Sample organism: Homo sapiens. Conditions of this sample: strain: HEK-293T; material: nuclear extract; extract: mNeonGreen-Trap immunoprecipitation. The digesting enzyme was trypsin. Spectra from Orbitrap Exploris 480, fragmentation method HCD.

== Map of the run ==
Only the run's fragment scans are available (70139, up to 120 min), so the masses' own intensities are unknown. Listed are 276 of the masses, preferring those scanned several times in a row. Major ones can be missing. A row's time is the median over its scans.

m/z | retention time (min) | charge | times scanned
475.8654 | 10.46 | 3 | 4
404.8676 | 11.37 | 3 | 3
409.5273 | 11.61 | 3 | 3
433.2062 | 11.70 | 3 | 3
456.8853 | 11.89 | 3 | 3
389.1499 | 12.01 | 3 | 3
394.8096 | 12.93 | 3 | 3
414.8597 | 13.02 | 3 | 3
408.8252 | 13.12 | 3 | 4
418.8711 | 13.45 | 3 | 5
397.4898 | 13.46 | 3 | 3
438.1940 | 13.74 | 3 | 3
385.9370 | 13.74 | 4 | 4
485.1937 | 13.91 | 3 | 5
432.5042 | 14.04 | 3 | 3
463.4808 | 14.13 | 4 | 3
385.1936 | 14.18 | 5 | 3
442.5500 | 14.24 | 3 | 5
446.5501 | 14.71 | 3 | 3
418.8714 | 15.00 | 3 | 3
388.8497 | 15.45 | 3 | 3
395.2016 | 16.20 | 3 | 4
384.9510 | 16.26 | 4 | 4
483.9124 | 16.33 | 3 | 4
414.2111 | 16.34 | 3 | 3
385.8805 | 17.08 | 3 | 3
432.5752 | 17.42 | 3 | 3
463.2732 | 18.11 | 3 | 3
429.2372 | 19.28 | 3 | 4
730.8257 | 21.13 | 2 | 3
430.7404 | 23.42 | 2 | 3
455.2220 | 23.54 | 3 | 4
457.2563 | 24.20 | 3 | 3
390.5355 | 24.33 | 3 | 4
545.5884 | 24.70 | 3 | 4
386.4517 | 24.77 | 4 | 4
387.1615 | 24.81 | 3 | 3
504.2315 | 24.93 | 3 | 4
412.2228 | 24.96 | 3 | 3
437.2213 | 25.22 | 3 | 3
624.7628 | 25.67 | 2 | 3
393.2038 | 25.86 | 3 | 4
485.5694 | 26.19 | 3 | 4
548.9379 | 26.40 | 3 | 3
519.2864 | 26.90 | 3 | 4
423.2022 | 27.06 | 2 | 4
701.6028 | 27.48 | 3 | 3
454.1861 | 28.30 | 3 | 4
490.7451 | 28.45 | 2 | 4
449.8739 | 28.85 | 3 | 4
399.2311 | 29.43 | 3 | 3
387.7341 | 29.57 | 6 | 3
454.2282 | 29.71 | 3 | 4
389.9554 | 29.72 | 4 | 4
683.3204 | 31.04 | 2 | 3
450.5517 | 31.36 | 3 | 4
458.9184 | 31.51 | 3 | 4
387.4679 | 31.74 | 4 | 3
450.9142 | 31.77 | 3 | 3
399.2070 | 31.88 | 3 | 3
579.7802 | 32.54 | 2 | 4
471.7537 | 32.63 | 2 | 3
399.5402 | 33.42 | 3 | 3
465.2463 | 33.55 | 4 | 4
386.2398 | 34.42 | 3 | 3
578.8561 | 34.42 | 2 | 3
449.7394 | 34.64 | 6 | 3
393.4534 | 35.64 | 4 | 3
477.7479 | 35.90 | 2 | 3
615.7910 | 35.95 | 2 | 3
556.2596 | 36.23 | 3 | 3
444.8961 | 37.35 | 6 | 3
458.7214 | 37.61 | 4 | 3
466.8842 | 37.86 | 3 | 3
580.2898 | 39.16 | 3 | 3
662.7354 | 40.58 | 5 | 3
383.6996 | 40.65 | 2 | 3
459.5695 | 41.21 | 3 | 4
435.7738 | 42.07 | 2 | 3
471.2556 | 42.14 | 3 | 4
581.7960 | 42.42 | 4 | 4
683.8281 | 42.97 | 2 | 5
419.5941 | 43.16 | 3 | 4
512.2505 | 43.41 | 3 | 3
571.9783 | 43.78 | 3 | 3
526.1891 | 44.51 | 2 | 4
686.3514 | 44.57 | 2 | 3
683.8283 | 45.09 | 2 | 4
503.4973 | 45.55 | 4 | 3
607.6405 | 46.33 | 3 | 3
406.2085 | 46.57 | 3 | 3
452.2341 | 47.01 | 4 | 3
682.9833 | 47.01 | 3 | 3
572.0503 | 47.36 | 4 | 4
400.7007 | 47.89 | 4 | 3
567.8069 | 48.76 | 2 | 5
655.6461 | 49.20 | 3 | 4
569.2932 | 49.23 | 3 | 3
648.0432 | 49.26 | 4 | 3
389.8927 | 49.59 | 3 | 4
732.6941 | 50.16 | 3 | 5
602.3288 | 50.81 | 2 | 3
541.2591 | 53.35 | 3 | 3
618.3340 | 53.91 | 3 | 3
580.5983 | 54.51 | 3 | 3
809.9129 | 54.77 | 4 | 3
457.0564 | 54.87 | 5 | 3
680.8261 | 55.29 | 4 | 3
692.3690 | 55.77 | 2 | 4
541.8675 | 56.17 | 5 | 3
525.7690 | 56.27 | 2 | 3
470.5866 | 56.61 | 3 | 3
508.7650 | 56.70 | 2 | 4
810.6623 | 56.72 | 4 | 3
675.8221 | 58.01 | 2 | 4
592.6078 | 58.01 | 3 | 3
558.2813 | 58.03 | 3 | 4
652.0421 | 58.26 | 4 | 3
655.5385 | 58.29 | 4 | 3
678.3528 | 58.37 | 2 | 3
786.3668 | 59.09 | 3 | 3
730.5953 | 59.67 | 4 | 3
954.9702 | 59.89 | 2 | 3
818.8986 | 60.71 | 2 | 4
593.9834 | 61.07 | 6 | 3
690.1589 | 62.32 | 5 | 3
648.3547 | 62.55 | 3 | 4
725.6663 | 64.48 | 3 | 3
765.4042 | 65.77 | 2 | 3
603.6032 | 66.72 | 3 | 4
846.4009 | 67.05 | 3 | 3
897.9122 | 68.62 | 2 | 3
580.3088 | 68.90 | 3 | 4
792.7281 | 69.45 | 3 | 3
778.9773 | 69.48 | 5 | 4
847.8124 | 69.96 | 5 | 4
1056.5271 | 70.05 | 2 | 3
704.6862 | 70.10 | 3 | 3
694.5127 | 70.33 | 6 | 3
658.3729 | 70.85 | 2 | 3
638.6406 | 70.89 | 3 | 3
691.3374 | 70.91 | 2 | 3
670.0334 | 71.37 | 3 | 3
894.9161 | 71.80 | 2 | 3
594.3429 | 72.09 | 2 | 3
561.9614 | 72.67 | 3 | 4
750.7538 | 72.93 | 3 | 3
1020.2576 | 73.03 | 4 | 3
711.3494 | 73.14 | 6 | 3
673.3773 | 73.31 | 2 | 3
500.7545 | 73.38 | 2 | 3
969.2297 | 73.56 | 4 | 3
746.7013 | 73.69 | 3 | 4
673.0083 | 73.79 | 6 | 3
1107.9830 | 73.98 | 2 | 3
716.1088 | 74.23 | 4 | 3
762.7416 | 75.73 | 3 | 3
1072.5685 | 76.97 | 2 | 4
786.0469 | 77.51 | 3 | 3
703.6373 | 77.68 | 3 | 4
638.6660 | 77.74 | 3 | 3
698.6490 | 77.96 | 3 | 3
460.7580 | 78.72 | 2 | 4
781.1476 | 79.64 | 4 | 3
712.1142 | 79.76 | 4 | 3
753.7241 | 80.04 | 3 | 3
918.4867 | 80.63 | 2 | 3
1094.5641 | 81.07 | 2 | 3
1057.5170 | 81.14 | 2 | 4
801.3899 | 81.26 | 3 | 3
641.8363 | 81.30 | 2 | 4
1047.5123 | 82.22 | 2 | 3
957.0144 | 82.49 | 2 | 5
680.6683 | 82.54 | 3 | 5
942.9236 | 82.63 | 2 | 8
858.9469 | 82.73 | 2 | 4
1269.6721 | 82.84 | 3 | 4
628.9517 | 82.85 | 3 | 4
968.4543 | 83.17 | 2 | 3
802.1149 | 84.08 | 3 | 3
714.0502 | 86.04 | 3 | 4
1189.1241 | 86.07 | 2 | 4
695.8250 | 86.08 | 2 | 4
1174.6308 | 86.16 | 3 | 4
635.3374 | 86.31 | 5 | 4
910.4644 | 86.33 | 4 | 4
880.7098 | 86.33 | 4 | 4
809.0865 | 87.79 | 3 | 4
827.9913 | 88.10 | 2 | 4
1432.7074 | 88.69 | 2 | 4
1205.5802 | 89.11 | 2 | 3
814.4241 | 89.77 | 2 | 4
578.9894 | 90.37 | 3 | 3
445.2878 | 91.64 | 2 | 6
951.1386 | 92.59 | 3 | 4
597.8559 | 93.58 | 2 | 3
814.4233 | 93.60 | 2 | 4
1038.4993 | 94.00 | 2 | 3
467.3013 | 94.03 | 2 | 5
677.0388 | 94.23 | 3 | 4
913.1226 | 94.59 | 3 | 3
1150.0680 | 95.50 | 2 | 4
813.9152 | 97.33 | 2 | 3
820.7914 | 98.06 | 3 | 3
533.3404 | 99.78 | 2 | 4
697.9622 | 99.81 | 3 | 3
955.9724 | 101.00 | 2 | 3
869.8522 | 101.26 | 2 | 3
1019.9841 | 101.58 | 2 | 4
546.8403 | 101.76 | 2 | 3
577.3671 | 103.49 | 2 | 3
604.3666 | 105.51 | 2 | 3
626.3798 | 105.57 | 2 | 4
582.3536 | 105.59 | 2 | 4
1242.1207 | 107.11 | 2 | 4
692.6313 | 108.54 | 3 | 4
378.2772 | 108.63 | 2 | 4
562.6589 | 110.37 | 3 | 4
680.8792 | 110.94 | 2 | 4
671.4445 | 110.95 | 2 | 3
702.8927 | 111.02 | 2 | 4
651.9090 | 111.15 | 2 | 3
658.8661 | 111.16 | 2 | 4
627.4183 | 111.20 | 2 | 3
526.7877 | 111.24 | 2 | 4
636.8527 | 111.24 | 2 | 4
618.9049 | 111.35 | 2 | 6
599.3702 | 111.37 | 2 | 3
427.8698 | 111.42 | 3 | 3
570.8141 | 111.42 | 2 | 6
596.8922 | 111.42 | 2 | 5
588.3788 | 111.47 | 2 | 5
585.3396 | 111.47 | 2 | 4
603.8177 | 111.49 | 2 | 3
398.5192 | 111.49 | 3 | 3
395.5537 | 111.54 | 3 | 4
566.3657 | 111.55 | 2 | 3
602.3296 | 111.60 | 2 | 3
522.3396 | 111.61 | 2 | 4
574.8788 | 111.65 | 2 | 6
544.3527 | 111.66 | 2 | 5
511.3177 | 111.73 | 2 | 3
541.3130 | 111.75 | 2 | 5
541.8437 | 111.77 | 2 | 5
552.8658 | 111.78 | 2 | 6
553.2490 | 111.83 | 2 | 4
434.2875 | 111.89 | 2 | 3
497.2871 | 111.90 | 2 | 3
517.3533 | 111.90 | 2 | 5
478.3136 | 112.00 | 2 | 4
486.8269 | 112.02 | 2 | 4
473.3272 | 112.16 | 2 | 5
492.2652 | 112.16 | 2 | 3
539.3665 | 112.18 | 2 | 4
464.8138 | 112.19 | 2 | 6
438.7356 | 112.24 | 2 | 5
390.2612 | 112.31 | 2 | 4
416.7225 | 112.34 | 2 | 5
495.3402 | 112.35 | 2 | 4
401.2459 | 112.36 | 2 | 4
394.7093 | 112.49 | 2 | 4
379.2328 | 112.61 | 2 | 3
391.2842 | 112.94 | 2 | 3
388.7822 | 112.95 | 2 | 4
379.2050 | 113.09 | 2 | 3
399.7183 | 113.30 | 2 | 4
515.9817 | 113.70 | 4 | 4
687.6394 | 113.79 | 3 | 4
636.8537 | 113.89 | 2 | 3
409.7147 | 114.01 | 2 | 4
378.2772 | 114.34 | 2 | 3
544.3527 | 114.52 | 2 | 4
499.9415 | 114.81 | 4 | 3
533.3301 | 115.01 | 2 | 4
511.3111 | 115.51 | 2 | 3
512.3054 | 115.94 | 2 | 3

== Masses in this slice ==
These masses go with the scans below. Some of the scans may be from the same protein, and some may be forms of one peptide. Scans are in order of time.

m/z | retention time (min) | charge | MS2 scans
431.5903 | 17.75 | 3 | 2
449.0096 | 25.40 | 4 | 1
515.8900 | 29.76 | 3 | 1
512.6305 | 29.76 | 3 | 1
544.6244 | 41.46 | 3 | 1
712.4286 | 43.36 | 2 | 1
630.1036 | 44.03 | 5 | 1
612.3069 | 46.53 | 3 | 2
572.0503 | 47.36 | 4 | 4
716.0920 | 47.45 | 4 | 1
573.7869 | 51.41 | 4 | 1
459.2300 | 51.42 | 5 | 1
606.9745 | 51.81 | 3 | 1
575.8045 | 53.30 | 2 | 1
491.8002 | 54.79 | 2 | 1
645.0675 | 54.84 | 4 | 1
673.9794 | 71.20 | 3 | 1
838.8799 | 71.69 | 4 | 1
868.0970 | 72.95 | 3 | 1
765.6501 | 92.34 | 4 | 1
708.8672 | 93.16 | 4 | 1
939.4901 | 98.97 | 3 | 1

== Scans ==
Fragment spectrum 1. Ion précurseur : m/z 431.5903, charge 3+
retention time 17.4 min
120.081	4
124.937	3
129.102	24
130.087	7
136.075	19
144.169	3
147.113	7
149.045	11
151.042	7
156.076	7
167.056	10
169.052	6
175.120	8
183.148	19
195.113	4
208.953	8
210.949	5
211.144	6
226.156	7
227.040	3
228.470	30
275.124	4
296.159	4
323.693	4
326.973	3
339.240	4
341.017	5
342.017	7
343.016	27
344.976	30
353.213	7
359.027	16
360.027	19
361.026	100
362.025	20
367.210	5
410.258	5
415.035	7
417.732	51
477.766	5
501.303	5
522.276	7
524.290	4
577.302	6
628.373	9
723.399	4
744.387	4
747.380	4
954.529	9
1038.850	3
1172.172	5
Interpreted peaks: 147.113 y_1 +K, 501.303 y_4 +PKE, 744.387 y_6 +EN, 954.529 y_8 +PL, 477.766 y_8++, 226.156 b_2 +KP, 339.240 b_3 +I, 129.102 y_1-H2O, 130.087 y_1-NH3
Hits:
* KPIPLENPKEK (0.90)

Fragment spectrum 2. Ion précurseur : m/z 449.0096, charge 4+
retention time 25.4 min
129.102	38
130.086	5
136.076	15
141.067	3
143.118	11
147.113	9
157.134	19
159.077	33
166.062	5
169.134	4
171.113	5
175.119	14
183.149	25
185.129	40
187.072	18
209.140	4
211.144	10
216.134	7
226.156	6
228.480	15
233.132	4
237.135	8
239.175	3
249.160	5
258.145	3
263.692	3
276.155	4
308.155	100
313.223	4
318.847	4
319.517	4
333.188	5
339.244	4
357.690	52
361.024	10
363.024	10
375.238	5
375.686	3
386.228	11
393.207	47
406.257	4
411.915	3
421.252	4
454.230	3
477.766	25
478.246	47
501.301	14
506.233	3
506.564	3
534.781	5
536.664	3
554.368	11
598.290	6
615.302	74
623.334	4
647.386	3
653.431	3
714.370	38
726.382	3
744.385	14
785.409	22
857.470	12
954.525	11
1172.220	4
Against scan 1, the neutral mass is about 500.26 Da heavier. Shared peaks include scan 1's y_1, y_4, y_6, y_8 and y_8++.
Interpreted peaks: 147.113 y_1 +K, 276.155 y_2 +E, 501.301 y_4 +PK, 744.385 y_6 +EN, 857.470 y_7 +L, 954.525 y_8 +P, 477.766 y_8++, 318.847 y_8+++, 187.072 b_2 +DA, 129.102 y_1-H2O, 130.086 y_1-NH3, 726.382 y_6-H2O, 159.077 a_2, 258.145 a_3
Hits:
* DAVSKKPIPLENPKEK (0.90)
Further peaks fit a co-eluting peptide: IAVHCTVR (2+, m/z 449.75): 175.119 y_1, 185.129 b_2, 375.238 y_3, 421.252 b_4, 478.246 y_4, 615.302 y_5, 714.370 y_6, 785.409 y_7

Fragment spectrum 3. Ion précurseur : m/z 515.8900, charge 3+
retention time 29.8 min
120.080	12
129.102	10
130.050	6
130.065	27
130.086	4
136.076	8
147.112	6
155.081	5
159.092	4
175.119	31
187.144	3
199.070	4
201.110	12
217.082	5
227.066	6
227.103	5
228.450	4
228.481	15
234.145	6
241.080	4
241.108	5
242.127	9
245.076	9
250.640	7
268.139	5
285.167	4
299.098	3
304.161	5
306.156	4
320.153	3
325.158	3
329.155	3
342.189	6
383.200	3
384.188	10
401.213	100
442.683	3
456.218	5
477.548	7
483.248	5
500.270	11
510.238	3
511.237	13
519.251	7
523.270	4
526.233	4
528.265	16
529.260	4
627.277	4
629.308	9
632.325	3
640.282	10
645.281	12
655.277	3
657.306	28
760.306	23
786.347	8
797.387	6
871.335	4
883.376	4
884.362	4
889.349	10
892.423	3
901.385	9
Interpreted peaks: 175.119 y_1 +R, 304.161 y_2 +E, 401.213 y_3 +P, 201.110 y_3++, 645.281 y_5 +ED, 760.306 y_6 +D, 889.349 y_7 +E, 285.167 b_2 +QR, 342.189 b_3 +G, 528.265 b_4 +W, 657.306 b_5 +E, 329.155 b_5++, 786.347 b_6 +E, 901.385 b_7 +D, 383.200 y_3-H2O, 384.188 y_3-NH3, 627.277 y_5-H2O, 871.335 y_7-H2O, 268.139 b_2-NH3, 325.158 b_3-NH3, 511.237 b_4-NH3, 640.282 b_5-NH3, 320.153 b_5-H2O++, 883.376 b_7-H2O, 884.362 b_7-NH3, 442.683 b_7-NH3++, 500.270 a_4, 217.082 internal-ED-CO, 227.066 internal-ED-H2O, 227.103 internal-PE, 245.076 internal-ED, 159.092 Imm-W
Hits:
* QRGWEEDEDPER (0.99)

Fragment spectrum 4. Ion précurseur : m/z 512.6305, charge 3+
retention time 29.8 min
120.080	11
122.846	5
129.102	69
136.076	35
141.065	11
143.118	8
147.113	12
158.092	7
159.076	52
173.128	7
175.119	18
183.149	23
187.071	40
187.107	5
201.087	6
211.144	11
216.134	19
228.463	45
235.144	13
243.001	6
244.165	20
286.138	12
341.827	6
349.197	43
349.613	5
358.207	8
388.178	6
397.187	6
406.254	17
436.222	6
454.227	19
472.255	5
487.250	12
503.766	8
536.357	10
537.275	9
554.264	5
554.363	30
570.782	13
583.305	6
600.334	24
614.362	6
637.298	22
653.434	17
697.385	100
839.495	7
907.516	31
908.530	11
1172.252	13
Against scan 2, the neutral mass is about 257.14 Da lighter. The peaks in common include scan 2's b_2 and y_1. Moved by the same mass, divided by the ion's charge: that scan's y_4 to 244.165 (y_2 here), y_6 to 487.250 (y_4 here), y_7 to 600.334 (y_5 here), y_8 to 697.385 (y_6 here), y_8++ to 349.197 (y_6++ here).
Interpreted peaks: 147.113 y_1 +K, 244.165 y_2 +P, 358.207 y_3 +N, 487.250 y_4 +E, 600.334 y_5 +L, 697.385 y_6 +P, 349.197 y_6++, 907.516 y_8 +PI, 187.071 b_2 +DA, 286.138 b_3 +V, 839.495 b_8, 129.102 y_1-H2O, 583.305 y_5-NH3, 159.076 a_2, 183.149 internal-PI-CO, 187.107 internal-VS, 211.144 internal-PI, 216.134 internal-SK, 454.227 internal-PLEN
Hits:
* DAVSKKPIPLENPK (0.99)

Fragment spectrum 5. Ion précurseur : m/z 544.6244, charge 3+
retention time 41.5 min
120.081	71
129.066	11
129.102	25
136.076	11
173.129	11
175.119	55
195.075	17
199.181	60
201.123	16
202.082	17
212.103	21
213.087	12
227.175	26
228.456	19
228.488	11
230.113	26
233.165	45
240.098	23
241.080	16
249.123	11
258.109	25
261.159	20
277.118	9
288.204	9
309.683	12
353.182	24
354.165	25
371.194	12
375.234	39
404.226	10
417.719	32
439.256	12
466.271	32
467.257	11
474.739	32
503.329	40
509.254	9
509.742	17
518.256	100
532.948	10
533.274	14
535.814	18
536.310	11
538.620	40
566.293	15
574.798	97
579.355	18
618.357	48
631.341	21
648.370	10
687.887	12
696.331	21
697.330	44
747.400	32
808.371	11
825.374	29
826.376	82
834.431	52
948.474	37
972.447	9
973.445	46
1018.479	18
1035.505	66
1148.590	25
Interpreted peaks: 175.119 y_1 +R, 288.204 y_2 +I, 375.234 y_3 +S, 503.329 y_4 +K, 618.357 y_5 +D, 309.683 y_5++, 747.400 y_6 +E, 834.431 y_7 +S, 417.719 y_7++, 948.474 y_8 +N, 474.739 y_8++, 1035.505 y_9 +S, 518.256 y_9++, 1148.590 y_10 +L, 574.798 y_10++, 631.341 y_11++ +I, 687.887 y_12++ +L, 258.109 b_2 +QE, 371.194 b_3 +L, 1018.479 y_9-NH3, 509.254 y_9-H2O++, 509.742 y_9-NH3++, 240.098 b_2-H2O, 241.080 b_2-NH3, 353.182 b_3-H2O, 354.165 b_3-NH3, 579.355 b_5-H2O, 230.113 a_2, 538.620 prec-H2O+++, 173.129 internal-LS-CO, 199.181 internal-LI-CO, 201.123 internal-LS, 202.082 internal-SN, 227.175 internal-LI
Hits:
* QELILSNSEDKSIR (0.99)
Further peaks fit a co-eluting peptide: IFEYETQR (2+, m/z 543.27): 261.159 b_2, 404.226 y_3, 696.331 y_5, 825.374 y_6, 972.447 y_7

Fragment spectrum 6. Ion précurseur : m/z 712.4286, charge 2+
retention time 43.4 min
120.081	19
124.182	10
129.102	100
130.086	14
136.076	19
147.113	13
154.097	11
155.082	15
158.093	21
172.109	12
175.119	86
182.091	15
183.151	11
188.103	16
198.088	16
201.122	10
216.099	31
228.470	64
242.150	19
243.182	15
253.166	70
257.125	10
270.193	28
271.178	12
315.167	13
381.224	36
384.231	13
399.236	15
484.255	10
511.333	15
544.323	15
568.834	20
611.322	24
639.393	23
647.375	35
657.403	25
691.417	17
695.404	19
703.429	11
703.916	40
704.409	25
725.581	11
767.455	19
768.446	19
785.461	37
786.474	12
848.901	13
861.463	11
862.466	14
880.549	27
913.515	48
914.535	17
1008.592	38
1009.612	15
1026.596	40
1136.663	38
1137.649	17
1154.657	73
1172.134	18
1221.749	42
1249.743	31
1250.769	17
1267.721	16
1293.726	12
Interpreted peaks: 175.119 y_1 +R, 544.323 y_4 +QQL, 657.403 y_5 +L, 785.461 y_6 +Q, 913.515 y_7 +Q, 1026.596 y_8 +L, 1154.657 y_9 +Q, 270.193 b_2 +LR, 511.333 b_4 +QL, 639.393 b_5 +Q, 767.455 b_6 +Q, 384.231 b_6++, 880.549 b_7 +L, 1008.592 b_8 +Q, 1136.663 b_9 +Q, 568.834 b_9++, 1249.743 b_10 +L, 158.093 y_1-NH3, 271.178 y_2-NH3, 399.236 y_3-NH3, 768.446 y_6-NH3, 1137.649 y_9-NH3, 1293.726 y_10-NH3, 647.375 y_10-NH3++, 253.166 b_2-NH3, 381.224 b_3-NH3, 1221.749 a_10, 703.429 prec-H2O++, 703.916 prec-NH3++, 242.150 internal-QL, 257.125 internal-QQ
Hits:
* LRQLQQLQQLR (0.99)

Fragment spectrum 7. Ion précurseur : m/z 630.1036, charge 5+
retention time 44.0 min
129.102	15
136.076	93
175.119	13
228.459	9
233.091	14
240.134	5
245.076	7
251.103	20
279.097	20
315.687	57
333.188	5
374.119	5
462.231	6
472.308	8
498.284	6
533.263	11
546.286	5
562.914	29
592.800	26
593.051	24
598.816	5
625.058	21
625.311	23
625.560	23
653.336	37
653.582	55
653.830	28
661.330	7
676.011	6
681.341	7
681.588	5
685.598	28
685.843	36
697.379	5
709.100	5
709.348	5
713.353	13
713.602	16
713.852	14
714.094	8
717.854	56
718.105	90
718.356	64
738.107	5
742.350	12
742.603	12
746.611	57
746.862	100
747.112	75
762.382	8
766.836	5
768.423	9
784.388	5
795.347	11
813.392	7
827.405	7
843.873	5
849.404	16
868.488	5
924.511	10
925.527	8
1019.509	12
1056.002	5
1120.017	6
Interpreted peaks: 175.119 y_1 +R, 315.687 y_5++, 676.011 y_18+++, 279.097 b_2 +YD, 795.347 b_13++, 251.103 a_2, 136.076 Imm-Y
Hits:
* YDEELEGERPHSFRLEQGGTADGLRER (0.60)
Further peaks fit a co-eluting peptide: KEPLTQAVGLSTQAEGTR (3+, m/z 629.34): 333.188 y_3, 462.231 y_4, 533.263 y_5, 661.330 y_6, 768.423 b_7, 849.404 y_8, 924.511 b_9, 1019.509 y_10

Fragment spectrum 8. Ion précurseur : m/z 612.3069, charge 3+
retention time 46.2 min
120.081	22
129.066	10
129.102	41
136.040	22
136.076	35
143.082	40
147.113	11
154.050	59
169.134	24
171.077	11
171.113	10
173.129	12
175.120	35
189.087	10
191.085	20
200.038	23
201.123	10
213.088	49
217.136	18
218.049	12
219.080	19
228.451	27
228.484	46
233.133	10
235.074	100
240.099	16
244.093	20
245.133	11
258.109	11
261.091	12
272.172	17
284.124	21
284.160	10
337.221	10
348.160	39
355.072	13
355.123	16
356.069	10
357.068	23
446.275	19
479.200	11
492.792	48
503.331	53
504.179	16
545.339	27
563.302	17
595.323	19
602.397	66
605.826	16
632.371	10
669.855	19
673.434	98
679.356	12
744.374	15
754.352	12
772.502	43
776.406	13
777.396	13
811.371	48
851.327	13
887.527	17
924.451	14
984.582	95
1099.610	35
Interpreted peaks: 147.113 y_1 +K, 503.331 y_4 +TVR, 602.397 y_5 +V, 673.434 y_6 +A, 337.221 y_6++, 772.502 y_7 +V, 887.527 y_8 +D, 984.582 y_9 +P, 492.792 y_9++, 1099.610 y_10 +D, 744.374 y_13++ +MEQ, 235.074 b_2 +SM[Oxidation], 348.160 b_3 +L, 479.200 b_4 +M, 851.327 b_7 +EQD, 129.102 y_1-H2O, 605.826 y_11-NH3++, 669.855 y_12-H2O++, 171.077 b_2-CH4SO, 284.160 b_3-CH4SO, 171.113 internal-VA, 173.129 internal-VT-CO, 201.123 internal-VT, 213.088 internal-DP, 217.136 internal-LM-CO, 240.099 internal-EQ-H2O, 244.093 internal-QD, 245.133 internal-LM, 258.109 internal-EQ, 261.091 internal-ME, 504.179 internal-MEQD
Hits:
* SM[Oxidation]LMEQDPDVAVTVRK (0.99)

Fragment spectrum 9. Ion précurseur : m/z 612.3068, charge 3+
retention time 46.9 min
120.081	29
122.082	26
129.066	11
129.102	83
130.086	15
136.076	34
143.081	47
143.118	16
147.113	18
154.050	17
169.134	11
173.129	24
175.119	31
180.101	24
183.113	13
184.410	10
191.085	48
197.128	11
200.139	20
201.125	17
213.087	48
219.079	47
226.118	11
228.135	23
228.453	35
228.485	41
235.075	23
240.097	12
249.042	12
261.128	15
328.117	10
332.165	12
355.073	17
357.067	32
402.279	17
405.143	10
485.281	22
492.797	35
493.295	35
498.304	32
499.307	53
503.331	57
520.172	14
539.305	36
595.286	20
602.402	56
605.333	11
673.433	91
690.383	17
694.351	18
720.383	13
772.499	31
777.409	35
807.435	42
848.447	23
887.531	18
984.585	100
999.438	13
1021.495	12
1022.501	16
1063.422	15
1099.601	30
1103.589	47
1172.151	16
Same precursor as scan 8. A modification may sit on another residue here, which would move the fragments between the two sites. Shared peaks include that scan's y_4, y_5, y_6, y_7, y_8, y_9, y_9++ and y_10.
Interpreted peaks: 147.113 y_1 +K, 402.279 y_3 +VR, 503.331 y_4 +T, 602.402 y_5 +V, 673.433 y_6 +A, 772.499 y_7 +V, 887.531 y_8 +D, 984.585 y_9 +P, 492.797 y_9++, 1099.601 y_10 +D, 219.079 b_2 +SM, 332.165 b_3 +L, 1063.422 b_9, 129.102 y_1-H2O, 130.086 y_1-NH3, 605.333 y_11-H2O++, 191.085 a_2, 328.117 internal-DPD, 405.143 internal-M[Oxidation]EQ, 520.172 internal-M[Oxidation]EQD, 493.295 y_9++ isotope
Hits:
* SMLM[Oxidation]EQDPDVAVTVRK (0.95)

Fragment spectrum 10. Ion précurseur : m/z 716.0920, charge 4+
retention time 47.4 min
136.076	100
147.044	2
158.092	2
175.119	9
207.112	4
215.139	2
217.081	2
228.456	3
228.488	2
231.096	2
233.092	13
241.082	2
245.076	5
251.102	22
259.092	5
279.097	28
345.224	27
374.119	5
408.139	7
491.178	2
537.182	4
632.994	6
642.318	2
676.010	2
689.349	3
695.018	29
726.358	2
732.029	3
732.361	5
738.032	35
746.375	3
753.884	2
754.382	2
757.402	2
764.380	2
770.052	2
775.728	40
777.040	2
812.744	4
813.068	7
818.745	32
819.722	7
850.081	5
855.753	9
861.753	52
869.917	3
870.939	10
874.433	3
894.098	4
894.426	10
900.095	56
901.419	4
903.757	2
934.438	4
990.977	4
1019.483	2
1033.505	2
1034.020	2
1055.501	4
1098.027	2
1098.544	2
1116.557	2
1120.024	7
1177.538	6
Interpreted peaks: 175.119 y_1 +R, 345.224 y_3 +GL, 689.349 y_7, 746.375 y_8 +G, 874.433 y_9 +Q, 1116.557 y_11 +LE, 753.884 y_14++ +SFR, 870.939 y_16++ +PH, 632.994 y_17+++ +R, 676.010 y_18+++ +E, 695.018 y_19+++ +G, 738.032 y_20+++ +E, 775.728 y_21+++ +L, 818.745 y_22+++ +E, 861.753 y_23+++ +E, 900.095 y_24+++ +D, 279.097 b_2 +YD, 408.139 b_3 +E, 537.182 b_4 +E, 158.092 y_1-NH3, 1098.544 y_11-H2O, 1033.505 y_19-NH3++, 1098.027 y_20-NH3++, 251.102 a_2, 217.081 internal-DE-CO, 231.096 internal-EE-CO, 241.082 internal-EE-H2O, 245.076 internal-DE, 259.092 internal-EE, 374.119 internal-DEE, 136.076 Imm-Y, 754.382 y_14++ isotope
Hits:
* YDEELEGERPHSFRLEQGGTADGLR (0.99)

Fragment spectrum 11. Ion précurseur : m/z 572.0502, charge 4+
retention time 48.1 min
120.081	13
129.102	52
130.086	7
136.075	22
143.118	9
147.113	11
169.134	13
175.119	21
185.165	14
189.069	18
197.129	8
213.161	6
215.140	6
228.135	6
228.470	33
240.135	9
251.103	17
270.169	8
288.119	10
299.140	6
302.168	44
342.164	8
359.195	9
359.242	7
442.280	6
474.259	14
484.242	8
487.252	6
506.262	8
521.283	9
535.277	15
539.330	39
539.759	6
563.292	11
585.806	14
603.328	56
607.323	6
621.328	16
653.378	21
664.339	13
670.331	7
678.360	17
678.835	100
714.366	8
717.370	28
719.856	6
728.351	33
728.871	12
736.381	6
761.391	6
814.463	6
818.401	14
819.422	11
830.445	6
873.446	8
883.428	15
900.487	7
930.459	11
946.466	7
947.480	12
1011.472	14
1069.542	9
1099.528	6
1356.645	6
Interpreted peaks: 175.119 y_1 +R, 359.242 y_3 +AL, 603.328 y_5 +PM[Oxidation], 302.168 y_5++, 717.370 y_6 +N, 359.195 y_6++, 830.445 y_7 +I, 487.252 b_5, 873.446 b_8 +KEE, 1069.542 b_10 +PV, 535.277 b_10++, 585.806 b_11++ +T, 621.328 b_12++ +A, 1356.645 b_13 +D, 678.835 b_13++, 442.280 y_4-CH4SO, 539.330 y_5-CH4SO, 270.169 y_5-CH4SO++, 653.378 y_6-CH4SO, 240.135 b_2-H2O, 670.331 b_13-NH3++, 719.856 b_14-NH3++, 288.119 internal-TAD, 484.242 internal-KEEP
Hits:
* KEAGTKEEPVTADVINPM[Oxidation]ALR (0.99)

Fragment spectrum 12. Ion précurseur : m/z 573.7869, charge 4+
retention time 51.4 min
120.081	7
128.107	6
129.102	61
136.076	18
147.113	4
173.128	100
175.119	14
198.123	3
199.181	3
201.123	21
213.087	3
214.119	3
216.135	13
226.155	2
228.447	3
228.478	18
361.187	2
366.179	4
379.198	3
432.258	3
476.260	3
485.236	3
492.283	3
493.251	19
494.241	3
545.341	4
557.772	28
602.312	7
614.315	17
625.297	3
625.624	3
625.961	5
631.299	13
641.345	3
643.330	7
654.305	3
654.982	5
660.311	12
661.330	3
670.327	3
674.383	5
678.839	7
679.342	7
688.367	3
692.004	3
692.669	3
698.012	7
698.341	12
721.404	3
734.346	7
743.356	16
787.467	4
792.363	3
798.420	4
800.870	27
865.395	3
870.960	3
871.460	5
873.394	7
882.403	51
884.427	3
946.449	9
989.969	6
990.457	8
Interpreted peaks: 175.119 y_1 +R, 643.330 y_5, 493.251 y_8++ +GER, 557.772 y_9++ +E, 614.315 y_10++ +L, 678.839 y_11++ +E, 743.356 y_12++ +E, 800.870 y_13++ +D, 882.403 y_14++ +Y, 946.449 y_15++ +K, 631.299 y_15+++, 989.969 y_16++ +S, 660.311 y_16+++, 698.012 y_17+++ +L, 201.123 b_2 +SI, 670.327 y_11-NH3++, 734.346 y_12-H2O++, 792.363 y_13-NH3++, 873.394 y_14-H2O++, 674.383 b_6-H2O, 173.128 a_2, 198.123 internal-SK-H2O, 216.135 internal-SK, 361.187 internal-SKY-H2O, 379.198 internal-SKY, 492.283 internal-LSKY, 120.081 Imm-F, 136.076 Imm-Y, 679.342 y_11++ isotope, 698.341 y_17+++ isotope
Hits:
* SILSKYDEELEGERPHSFR (0.99)

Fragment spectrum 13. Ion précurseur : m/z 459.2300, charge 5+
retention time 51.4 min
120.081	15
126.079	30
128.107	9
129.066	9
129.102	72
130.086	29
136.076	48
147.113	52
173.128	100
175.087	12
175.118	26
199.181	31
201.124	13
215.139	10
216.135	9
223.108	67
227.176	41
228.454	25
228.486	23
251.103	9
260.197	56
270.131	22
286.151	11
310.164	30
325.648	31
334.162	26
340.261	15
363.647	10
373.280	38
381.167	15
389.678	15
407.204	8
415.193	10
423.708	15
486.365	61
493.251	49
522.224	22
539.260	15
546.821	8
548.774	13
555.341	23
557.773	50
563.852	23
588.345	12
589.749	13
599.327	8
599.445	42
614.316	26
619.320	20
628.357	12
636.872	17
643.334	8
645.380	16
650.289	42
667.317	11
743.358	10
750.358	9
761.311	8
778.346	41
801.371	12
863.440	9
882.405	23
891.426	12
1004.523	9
Same neutral mass as scan 12, in a different charge state and at about the same time. Shared peaks include that scan's b_2, y_1, y_5, y_8++, y_9++, y_10++, y_12++ and y_14++.
Interpreted peaks: 175.118 y_1 +R, 643.334 y_5, 310.164 y_7+++ +ER, 493.251 y_8++ +G, 557.773 y_9++ +E, 614.316 y_10++ +L, 743.358 y_12++ +EE, 882.405 y_14++ +YD, 201.124 b_2 +SI, 548.774 y_9-H2O++, 173.128 a_2, 120.081 Imm-F, 136.076 Imm-Y
Hits:
* SILSKYDEELEGERPHSFR (0.99)
Further peaks fit a co-eluting peptide: SYRDQQLLLLK (3+, m/z 459.60): 147.113 y_1, 251.103 b_2, 260.197 y_2, 373.280 y_3, 407.204 b_3, 486.365 y_4, 650.289 b_5, 778.346 b_6, 1004.523 b_8

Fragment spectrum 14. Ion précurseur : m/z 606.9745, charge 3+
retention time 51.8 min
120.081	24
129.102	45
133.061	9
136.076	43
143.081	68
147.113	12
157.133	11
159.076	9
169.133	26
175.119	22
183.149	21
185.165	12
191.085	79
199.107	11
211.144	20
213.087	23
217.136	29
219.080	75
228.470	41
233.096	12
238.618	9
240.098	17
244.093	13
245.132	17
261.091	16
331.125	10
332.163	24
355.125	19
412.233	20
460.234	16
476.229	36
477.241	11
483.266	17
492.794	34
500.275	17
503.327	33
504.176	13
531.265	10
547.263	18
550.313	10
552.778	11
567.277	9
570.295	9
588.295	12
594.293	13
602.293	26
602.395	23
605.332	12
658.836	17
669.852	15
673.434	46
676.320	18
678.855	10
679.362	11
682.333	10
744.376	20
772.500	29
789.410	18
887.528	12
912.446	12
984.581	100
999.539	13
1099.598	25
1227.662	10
Relative to scan 9, this peptide measures about 16.00 Da lighter. The peaks in common include that scan's y_4, y_5, y_6, y_7, y_8, y_9, y_9++ and y_10.
Interpreted peaks: 147.113 y_1 +K, 503.327 y_4 +TVR, 602.395 y_5 +V, 673.434 y_6 +A, 772.500 y_7 +V, 887.528 y_8 +D, 984.581 y_9 +P, 492.794 y_9++, 1099.598 y_10 +D, 550.313 y_10++, 1227.662 y_11 +Q, 678.855 y_12++ +E, 744.376 y_13++ +M, 219.080 b_2 +SM, 332.163 b_3 +L, 129.102 y_1-H2O, 605.332 y_11-H2O++, 669.852 y_12-H2O++, 191.085 a_2, 504.176 internal-MEQD, 679.362 y_12++ isotope
Hits:
* SMLMEQDPDVAVTVRK (0.99)

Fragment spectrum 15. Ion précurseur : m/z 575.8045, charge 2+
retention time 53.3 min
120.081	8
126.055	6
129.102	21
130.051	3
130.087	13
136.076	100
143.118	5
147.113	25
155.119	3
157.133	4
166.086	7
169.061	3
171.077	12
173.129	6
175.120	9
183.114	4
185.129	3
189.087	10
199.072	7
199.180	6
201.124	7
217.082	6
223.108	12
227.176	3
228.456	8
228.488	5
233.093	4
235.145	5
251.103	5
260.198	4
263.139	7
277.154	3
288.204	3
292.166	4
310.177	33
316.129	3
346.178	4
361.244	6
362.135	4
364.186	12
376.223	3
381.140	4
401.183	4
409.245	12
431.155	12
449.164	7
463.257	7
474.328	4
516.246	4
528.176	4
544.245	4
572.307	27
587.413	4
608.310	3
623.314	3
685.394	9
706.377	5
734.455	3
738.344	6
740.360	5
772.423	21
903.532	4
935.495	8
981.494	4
Interpreted peaks: 147.113 y_1 +K, 260.198 y_2 +L, 361.244 y_3 +T, 474.328 y_4 +L, 587.413 y_5 +I, 734.455 y_6 +M[Oxidation], 129.102 y_1-H2O, 130.087 y_1-NH3, 409.245 y_7-H2O++, 169.061 b_2-H2O
Hits:
* EGETM[Oxidation]ILTLK (0.90)
Further peaks fit a co-eluting peptide: ESYSIYVYK (2+, m/z 576.28): 217.082 b_2, 310.177 y_2, 572.307 y_4, 685.394 y_5, 772.423 y_6, 935.495 y_7

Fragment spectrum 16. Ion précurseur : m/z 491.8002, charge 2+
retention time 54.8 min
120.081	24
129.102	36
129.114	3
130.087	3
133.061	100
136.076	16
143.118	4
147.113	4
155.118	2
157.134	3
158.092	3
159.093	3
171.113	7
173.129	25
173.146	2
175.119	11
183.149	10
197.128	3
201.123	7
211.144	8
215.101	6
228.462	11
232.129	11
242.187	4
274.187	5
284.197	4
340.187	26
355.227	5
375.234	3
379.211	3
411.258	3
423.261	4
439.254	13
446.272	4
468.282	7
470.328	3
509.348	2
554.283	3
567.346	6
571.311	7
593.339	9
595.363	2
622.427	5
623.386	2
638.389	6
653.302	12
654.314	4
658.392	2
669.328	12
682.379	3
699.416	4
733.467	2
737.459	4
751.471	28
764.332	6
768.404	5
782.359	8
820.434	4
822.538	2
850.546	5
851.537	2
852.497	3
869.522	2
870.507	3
Interpreted peaks: 133.061 y_1 +N, 232.129 y_2 +V, 571.311 y_5 +PLE, 699.416 y_6 +K, 869.522 y_8 +GL, 171.113 b_2 +LG, 284.197 b_3 +L, 509.348 b_5 +KP, 622.427 b_6 +L, 751.471 b_7 +E, 850.546 b_8 +V, 215.101 y_2-NH3, 554.283 y_5-NH3, 682.379 y_6-NH3, 852.497 y_8-NH3, 733.467 b_7-H2O, 143.118 a_2, 340.187 internal-PLE, 439.254 internal-PLEV, 468.282 internal-KPLE
Hits:
* LGLKPLEVN (0.99)

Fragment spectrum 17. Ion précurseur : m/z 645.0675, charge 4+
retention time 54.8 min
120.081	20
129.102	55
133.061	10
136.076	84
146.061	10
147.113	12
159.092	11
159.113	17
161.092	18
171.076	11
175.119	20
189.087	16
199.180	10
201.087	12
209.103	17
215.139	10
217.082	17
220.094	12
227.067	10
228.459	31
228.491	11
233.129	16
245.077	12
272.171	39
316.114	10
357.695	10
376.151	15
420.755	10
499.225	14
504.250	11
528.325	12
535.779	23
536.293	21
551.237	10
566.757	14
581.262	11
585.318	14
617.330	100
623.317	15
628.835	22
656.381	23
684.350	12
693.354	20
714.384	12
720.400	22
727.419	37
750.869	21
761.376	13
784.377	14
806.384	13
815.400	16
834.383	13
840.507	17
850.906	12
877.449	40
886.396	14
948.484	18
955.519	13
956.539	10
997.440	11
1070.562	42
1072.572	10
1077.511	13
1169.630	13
Interpreted peaks: 175.119 y_1 +R, 272.171 y_2 +P, 528.325 y_4 +QK, 656.381 y_5 +Q, 727.419 y_6 +A, 840.507 y_7 +L, 420.755 y_7++, 1070.562 y_9 +DD, 535.779 y_9++, 1169.630 y_10 +V, 585.318 y_10++, 628.835 y_11++ +S, 693.354 y_12++ +E, 750.869 y_13++ +D, 815.400 y_14++ +E, 850.906 y_15++ +A, 504.250 b_4, 617.330 b_5 +L, 714.384 b_6 +P, 357.695 b_6++, 877.449 b_7 +Y, 948.484 b_8 +A, 1077.511 b_9 +E, 684.350 y_12-H2O++, 806.384 y_14-H2O++, 189.087 internal-ES-CO, 201.087 internal-AE, 217.082 internal-ES, 227.067 internal-ED-H2O, 245.077 internal-ED, 316.114 internal-AED, 376.151 internal-PDY, 136.076 Imm-Y
Hits:
* KPDYLPYAEDESVDDLAQQKPR (0.99)

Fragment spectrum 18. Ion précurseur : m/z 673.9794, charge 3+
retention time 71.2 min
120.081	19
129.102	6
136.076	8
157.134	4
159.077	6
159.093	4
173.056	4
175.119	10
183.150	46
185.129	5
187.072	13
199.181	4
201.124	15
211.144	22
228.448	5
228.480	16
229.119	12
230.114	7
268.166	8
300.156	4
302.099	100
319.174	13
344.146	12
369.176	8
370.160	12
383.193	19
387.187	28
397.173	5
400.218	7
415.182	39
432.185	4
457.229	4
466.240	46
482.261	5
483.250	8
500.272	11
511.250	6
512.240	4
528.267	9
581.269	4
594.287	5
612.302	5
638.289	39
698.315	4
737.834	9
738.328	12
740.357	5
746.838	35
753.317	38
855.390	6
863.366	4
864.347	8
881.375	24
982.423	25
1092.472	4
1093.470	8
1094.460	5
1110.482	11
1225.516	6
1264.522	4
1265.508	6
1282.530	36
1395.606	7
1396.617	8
Interpreted peaks: 175.119 y_1 +R, 319.174 y_3 +GS, 466.240 y_4 +F, 581.269 y_5 +D, 638.289 y_6 +G, 753.317 y_7 +D, 881.375 y_8 +Q, 982.423 y_9 +T, 1110.482 y_10 +Q, 1225.516 y_11 +D, 1282.530 y_12 +G, 1395.606 y_13 +L, 698.315 y_13++, 746.838 y_14++ +P, 187.072 b_2 +AD, 302.099 b_3 +D, 415.182 b_4 +L, 528.267 b_5 +L, 863.366 y_8-H2O, 864.347 y_8-NH3, 432.185 y_8-H2O++, 1092.472 y_10-H2O, 1264.522 y_12-H2O, 1265.508 y_12-NH3, 737.834 y_14-H2O++, 738.328 y_14-NH3++, 397.173 b_4-H2O, 159.077 a_2, 387.187 a_4, 500.272 a_5, 173.056 internal-GD, 183.150 internal-LP-CO, 201.124 internal-DL-CO, 211.144 internal-LP, 229.119 internal-DL, 230.114 internal-QT, 268.166 internal-PLG, 344.146 internal-DDL, 383.193 internal-PLGD, 457.229 internal-DDLL, 511.250 internal-PLGDQ, 612.302 internal-PLGDQT, 120.081 Imm-F, 1396.617 y_13 isotope
Hits:
* ADDLLPLGDQTQDGDFGSR (0.99)

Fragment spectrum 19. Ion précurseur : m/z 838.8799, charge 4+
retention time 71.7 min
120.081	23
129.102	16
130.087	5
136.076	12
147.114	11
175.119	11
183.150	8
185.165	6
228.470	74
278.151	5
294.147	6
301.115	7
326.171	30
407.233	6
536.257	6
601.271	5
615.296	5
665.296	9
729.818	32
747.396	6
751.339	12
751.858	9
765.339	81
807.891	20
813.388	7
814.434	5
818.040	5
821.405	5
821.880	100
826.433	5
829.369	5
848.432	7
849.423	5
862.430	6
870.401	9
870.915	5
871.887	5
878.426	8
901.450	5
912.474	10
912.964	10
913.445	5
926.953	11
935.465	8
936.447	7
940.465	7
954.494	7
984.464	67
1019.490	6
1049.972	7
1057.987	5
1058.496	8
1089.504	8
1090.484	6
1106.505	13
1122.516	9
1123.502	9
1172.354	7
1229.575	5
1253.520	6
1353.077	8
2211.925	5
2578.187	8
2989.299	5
Interpreted peaks: 147.114 y_1 +K, 278.151 y_2 +M, 747.396 y_6, 862.430 y_7 +D, 1106.505 y_9 +DE, 1253.520 y_10 +M[Oxidation], 536.257 b_8++, 665.296 b_10++ +EE, 729.818 b_11++ +E, 765.339 b_12++ +A, 821.880 b_13++ +L, 870.401 b_14++ +P, 926.953 b_15++ +L, 984.464 b_16++ +D, 1049.972 b_17++ +M, 1123.502 b_18++ +M[Oxidation], 129.102 y_1-H2O, 130.087 y_1-NH3, 326.171 internal-PLD
Hits:
* RIEREEEEEEEALPLDMM[Oxidation]DEDDLQLMK as its M+1 isotope (0.70)
* RIEREEEEEEEALPLDM[Oxidation]MDEDDLQLMK as its M+1 isotope (0.25)

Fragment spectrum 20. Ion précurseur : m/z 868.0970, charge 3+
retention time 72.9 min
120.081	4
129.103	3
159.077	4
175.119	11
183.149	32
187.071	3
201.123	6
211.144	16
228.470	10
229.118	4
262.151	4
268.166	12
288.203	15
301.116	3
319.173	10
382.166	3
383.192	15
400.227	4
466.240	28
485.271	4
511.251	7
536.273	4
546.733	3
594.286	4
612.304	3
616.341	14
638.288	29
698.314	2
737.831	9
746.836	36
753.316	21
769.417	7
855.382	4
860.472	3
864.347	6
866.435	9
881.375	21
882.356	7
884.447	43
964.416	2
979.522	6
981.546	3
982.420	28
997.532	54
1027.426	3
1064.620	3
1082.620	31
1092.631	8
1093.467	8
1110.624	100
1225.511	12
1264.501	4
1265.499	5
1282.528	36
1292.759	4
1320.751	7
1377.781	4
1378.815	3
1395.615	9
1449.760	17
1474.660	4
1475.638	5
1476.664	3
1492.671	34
Relative to scan 18, this peptide measures about 582.35 Da heavier. Shared peaks include scan 18's y_7, y_8, y_9, y_11, y_12, y_13, y_13++ and y_14++. Moved by the same mass: scan 18's b_2 to 769.417 (b_7 here), b_3 to 884.447 (b_8 here), b_4 to 997.532 (b_9 here), b_5 to 1110.624 (b_10 here).
Interpreted peaks: 175.119 y_1 +R, 262.151 y_2 +S, 319.173 y_3 +G, 466.240 y_4 +F, 638.288 y_6 +GD, 753.316 y_7 +D, 881.375 y_8 +Q, 982.420 y_9 +T, 1225.511 y_11 +DQ, 1282.528 y_12 +G, 1395.615 y_13 +L, 698.314 y_13++, 1492.671 y_14 +P, 746.836 y_14++, 229.118 b_2 +EV, 769.417 b_7, 884.447 b_8 +D, 997.532 b_9 +L, 1110.624 b_10 +L, 1320.751 b_12 +PL, 1377.781 b_13 +G, 864.347 y_8-NH3, 964.416 y_9-H2O, 1265.499 y_12-NH3, 1474.660 y_14-H2O, 1475.638 y_14-NH3, 737.831 y_14-H2O++, 866.435 b_8-H2O, 979.522 b_9-H2O, 201.123 a_2, 1082.620 a_10, 1292.759 a_12, 159.077 internal-AD-CO, 183.149 internal-LP-CO, 187.071 internal-AD, 211.144 internal-LP, 268.166 internal-PLG, 301.116 internal-GDQ, 383.192 internal-PLGD, 511.251 internal-PLGDQ, 120.081 Imm-F
Hits:
* EVVVRADDLLPLGDQTQDGDFGSR (0.99)

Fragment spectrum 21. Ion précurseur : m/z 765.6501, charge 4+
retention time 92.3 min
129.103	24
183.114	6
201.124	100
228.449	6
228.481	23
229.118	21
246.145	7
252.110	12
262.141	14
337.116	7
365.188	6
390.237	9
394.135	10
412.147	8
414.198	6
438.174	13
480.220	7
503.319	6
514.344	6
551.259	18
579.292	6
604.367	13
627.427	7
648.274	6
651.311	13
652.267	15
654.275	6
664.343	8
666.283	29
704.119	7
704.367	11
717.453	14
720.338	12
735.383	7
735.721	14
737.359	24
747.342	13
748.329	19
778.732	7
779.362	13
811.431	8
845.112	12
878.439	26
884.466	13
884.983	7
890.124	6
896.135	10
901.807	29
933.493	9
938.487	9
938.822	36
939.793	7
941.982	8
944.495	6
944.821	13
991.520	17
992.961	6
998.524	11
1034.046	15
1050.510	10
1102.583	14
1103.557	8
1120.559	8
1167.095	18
Interpreted peaks: 262.141 y_2 +DK, 390.237 y_3 +K, 503.319 y_4 +L, 604.367 y_5 +T, 717.453 y_6 +L, 884.466 y_15++, 941.982 y_16++ +D, 998.524 y_17++ +I, 1034.046 y_18++ +A, 1102.583 y_19++ +H, 735.383 y_19+++, 1167.095 y_20++ +E, 811.431 y_21+++ +V, 845.112 y_22+++ +T, 901.807 y_24+++ +GL, 944.495 y_25+++ +Q, 229.118 b_2 +DL, 414.198 b_4 +QG, 933.493 b_25+++, 129.103 y_1-H2O, 201.124 a_2, 735.721 y_19+++ isotope, 944.821 y_25+++ isotope
Hits:
* DLQGLTVEHAIDSFREGETMILTLKDK (0.99)

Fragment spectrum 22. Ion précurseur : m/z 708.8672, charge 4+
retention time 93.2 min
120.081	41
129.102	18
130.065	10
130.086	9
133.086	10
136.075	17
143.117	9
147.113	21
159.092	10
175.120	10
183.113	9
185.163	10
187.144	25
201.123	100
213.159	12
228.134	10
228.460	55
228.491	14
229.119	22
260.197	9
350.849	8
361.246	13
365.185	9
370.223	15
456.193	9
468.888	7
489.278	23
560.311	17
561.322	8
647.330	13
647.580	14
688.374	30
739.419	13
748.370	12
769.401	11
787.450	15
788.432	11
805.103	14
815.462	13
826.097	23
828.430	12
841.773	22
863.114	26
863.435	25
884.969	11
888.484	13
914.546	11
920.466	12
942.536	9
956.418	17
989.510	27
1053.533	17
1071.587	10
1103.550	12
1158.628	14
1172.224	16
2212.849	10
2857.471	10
Relative to scan 15, this peptide measures about 1681.85 Da heavier. The peaks in common include that scan's y_1, y_2 and y_3.
Interpreted peaks: 147.113 y_1 +K, 260.197 y_2 +L, 361.246 y_3 +T, 828.430 y_14++, 884.969 y_15++ +I, 1053.533 y_18++ +EHA, 769.401 y_20+++ +TV, 826.097 y_22+++ +GL, 229.119 b_2 +DL, 129.102 y_1-H2O, 130.086 y_1-NH3, 201.123 a_2, 120.081 Imm-F
Hits:
* DLQGLTVEHAIDSFREGETM[Oxidation]ILTLK (0.90)

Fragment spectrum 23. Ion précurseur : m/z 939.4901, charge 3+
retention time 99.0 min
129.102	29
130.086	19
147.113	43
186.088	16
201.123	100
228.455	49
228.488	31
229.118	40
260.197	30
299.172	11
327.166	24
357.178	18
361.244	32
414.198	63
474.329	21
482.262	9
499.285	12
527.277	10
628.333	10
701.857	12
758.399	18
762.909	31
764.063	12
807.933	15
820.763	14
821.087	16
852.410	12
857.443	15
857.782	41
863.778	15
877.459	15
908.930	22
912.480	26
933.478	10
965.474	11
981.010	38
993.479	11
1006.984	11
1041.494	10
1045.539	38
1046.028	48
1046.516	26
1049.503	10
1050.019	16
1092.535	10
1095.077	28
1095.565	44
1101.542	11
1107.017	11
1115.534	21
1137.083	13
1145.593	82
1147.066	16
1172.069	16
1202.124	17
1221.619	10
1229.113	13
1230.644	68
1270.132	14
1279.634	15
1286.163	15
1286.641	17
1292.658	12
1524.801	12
Relative to scan 22, this peptide measures about 15.99 Da lighter. Shared peaks include that scan's b_2, y_1, y_2 and y_3. Shifted by that mass, divided by the ion's charge: scan 22's y_18++ to 1045.539, y_22+++ to 820.763.
Interpreted peaks: 147.113 y_1 +K, 260.197 y_2 +L, 361.244 y_3 +T, 474.329 y_4 +L, 1524.801 y_13, 762.909 y_13++, 912.480 y_16++ +AID, 981.010 y_17++ +H, 1045.539 y_18++ +E, 1095.077 y_19++ +V, 1145.593 y_20++ +T, 1202.124 y_21++ +L, 1230.644 y_22++ +G, 820.763 y_22+++, 229.118 b_2 +DL, 357.178 b_3 +Q, 414.198 b_4 +G, 527.277 b_5 +L, 628.333 b_6 +T, 1292.658 b_12, 1050.019 b_19++, 1115.534 b_20++ +M, 1172.069 b_21++ +I, 129.102 y_1-H2O, 130.086 y_1-NH3, 1137.083 y_20-NH3++, 1221.619 y_22-H2O++, 1286.163 y_23-NH3++, 1046.516 b_10-H2O, 1041.494 b_19-NH3++, 1107.017 b_20-NH3++, 1270.132 b_23-H2O++, 201.123 a_2, 499.285 a_5, 933.478 prec-H2O+++, 186.088 internal-QG, 299.172 internal-LQG
Hits:
* DLQGLTVEHAIDSFREGETMILTLK (0.99)

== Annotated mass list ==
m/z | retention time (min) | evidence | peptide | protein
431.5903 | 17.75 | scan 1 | KPIPLENPKEK | NOC3L
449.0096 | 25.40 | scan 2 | DAVSKKPIPLENPKEK | NOC3L
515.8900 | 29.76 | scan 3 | QRGWEEDEDPER | SART1
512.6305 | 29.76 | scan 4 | DAVSKKPIPLENPK | NOC3L
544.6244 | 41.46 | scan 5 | QELILSNSEDKSIR | COPA
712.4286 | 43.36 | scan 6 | LRQLQQLQQLR | SART1
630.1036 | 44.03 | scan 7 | YDEELEGERPHSFRLEQGGTADGLRER (uncertain) | SART1, if the peptide is right
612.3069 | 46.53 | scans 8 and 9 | SM[Oxidation]LMEQDPDVAVTVRK | NOC3L
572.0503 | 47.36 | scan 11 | KEAGTKEEPVTADVINPM[Oxidation]ALR | SART1
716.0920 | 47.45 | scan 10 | YDEELEGERPHSFRLEQGGTADGLR | SART1
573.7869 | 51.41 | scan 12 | SILSKYDEELEGERPHSFR | SART1
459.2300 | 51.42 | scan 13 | SILSKYDEELEGERPHSFR | SART1
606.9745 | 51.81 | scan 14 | SMLMEQDPDVAVTVRK | NOC3L
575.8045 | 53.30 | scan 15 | EGETM[Oxidation]ILTLK | SART1
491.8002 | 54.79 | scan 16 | LGLKPLEVN | SART1
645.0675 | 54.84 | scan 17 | KPDYLPYAEDESVDDLAQQKPR | SART1
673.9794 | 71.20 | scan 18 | ADDLLPLGDQTQDGDFGSR | SART1
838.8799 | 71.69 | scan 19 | RIEREEEEEEEALPLDMM[Oxidation]DEDDLQLMK as its M+1 isotope (site uncertain) | NOC3L
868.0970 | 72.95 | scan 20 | EVVVRADDLLPLGDQTQDGDFGSR | SART1
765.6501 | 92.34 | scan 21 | DLQGLTVEHAIDSFREGETMILTLKDK | SART1
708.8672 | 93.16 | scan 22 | DLQGLTVEHAIDSFREGETM[Oxidation]ILTLK | SART1
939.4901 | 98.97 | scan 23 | DLQGLTVEHAIDSFREGETMILTLK | SART1

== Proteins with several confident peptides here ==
- Scans 1, 2, 4, 8, 9, 14 and 19: 5 peptides of Nucleolar complex protein 3 homolog (NOC3L, Q8WTT2). These scans cover residues 55-70, 75-101 and 241-256 of its 800 residues.
- Scans 3, 6, 10, 11, 12, 13, 15, 16, 17, 18, 20, 21, 22 and 23: 12 peptides of U4/U6.U5 tri-snRNP-associated protein 1 (SART1, O43290). These scans cover residues 130-138, 142-162, 253-279, 310-361, 415-438, 509-519 and 536-547 of its 800 residues. Scan 7 may belong here too.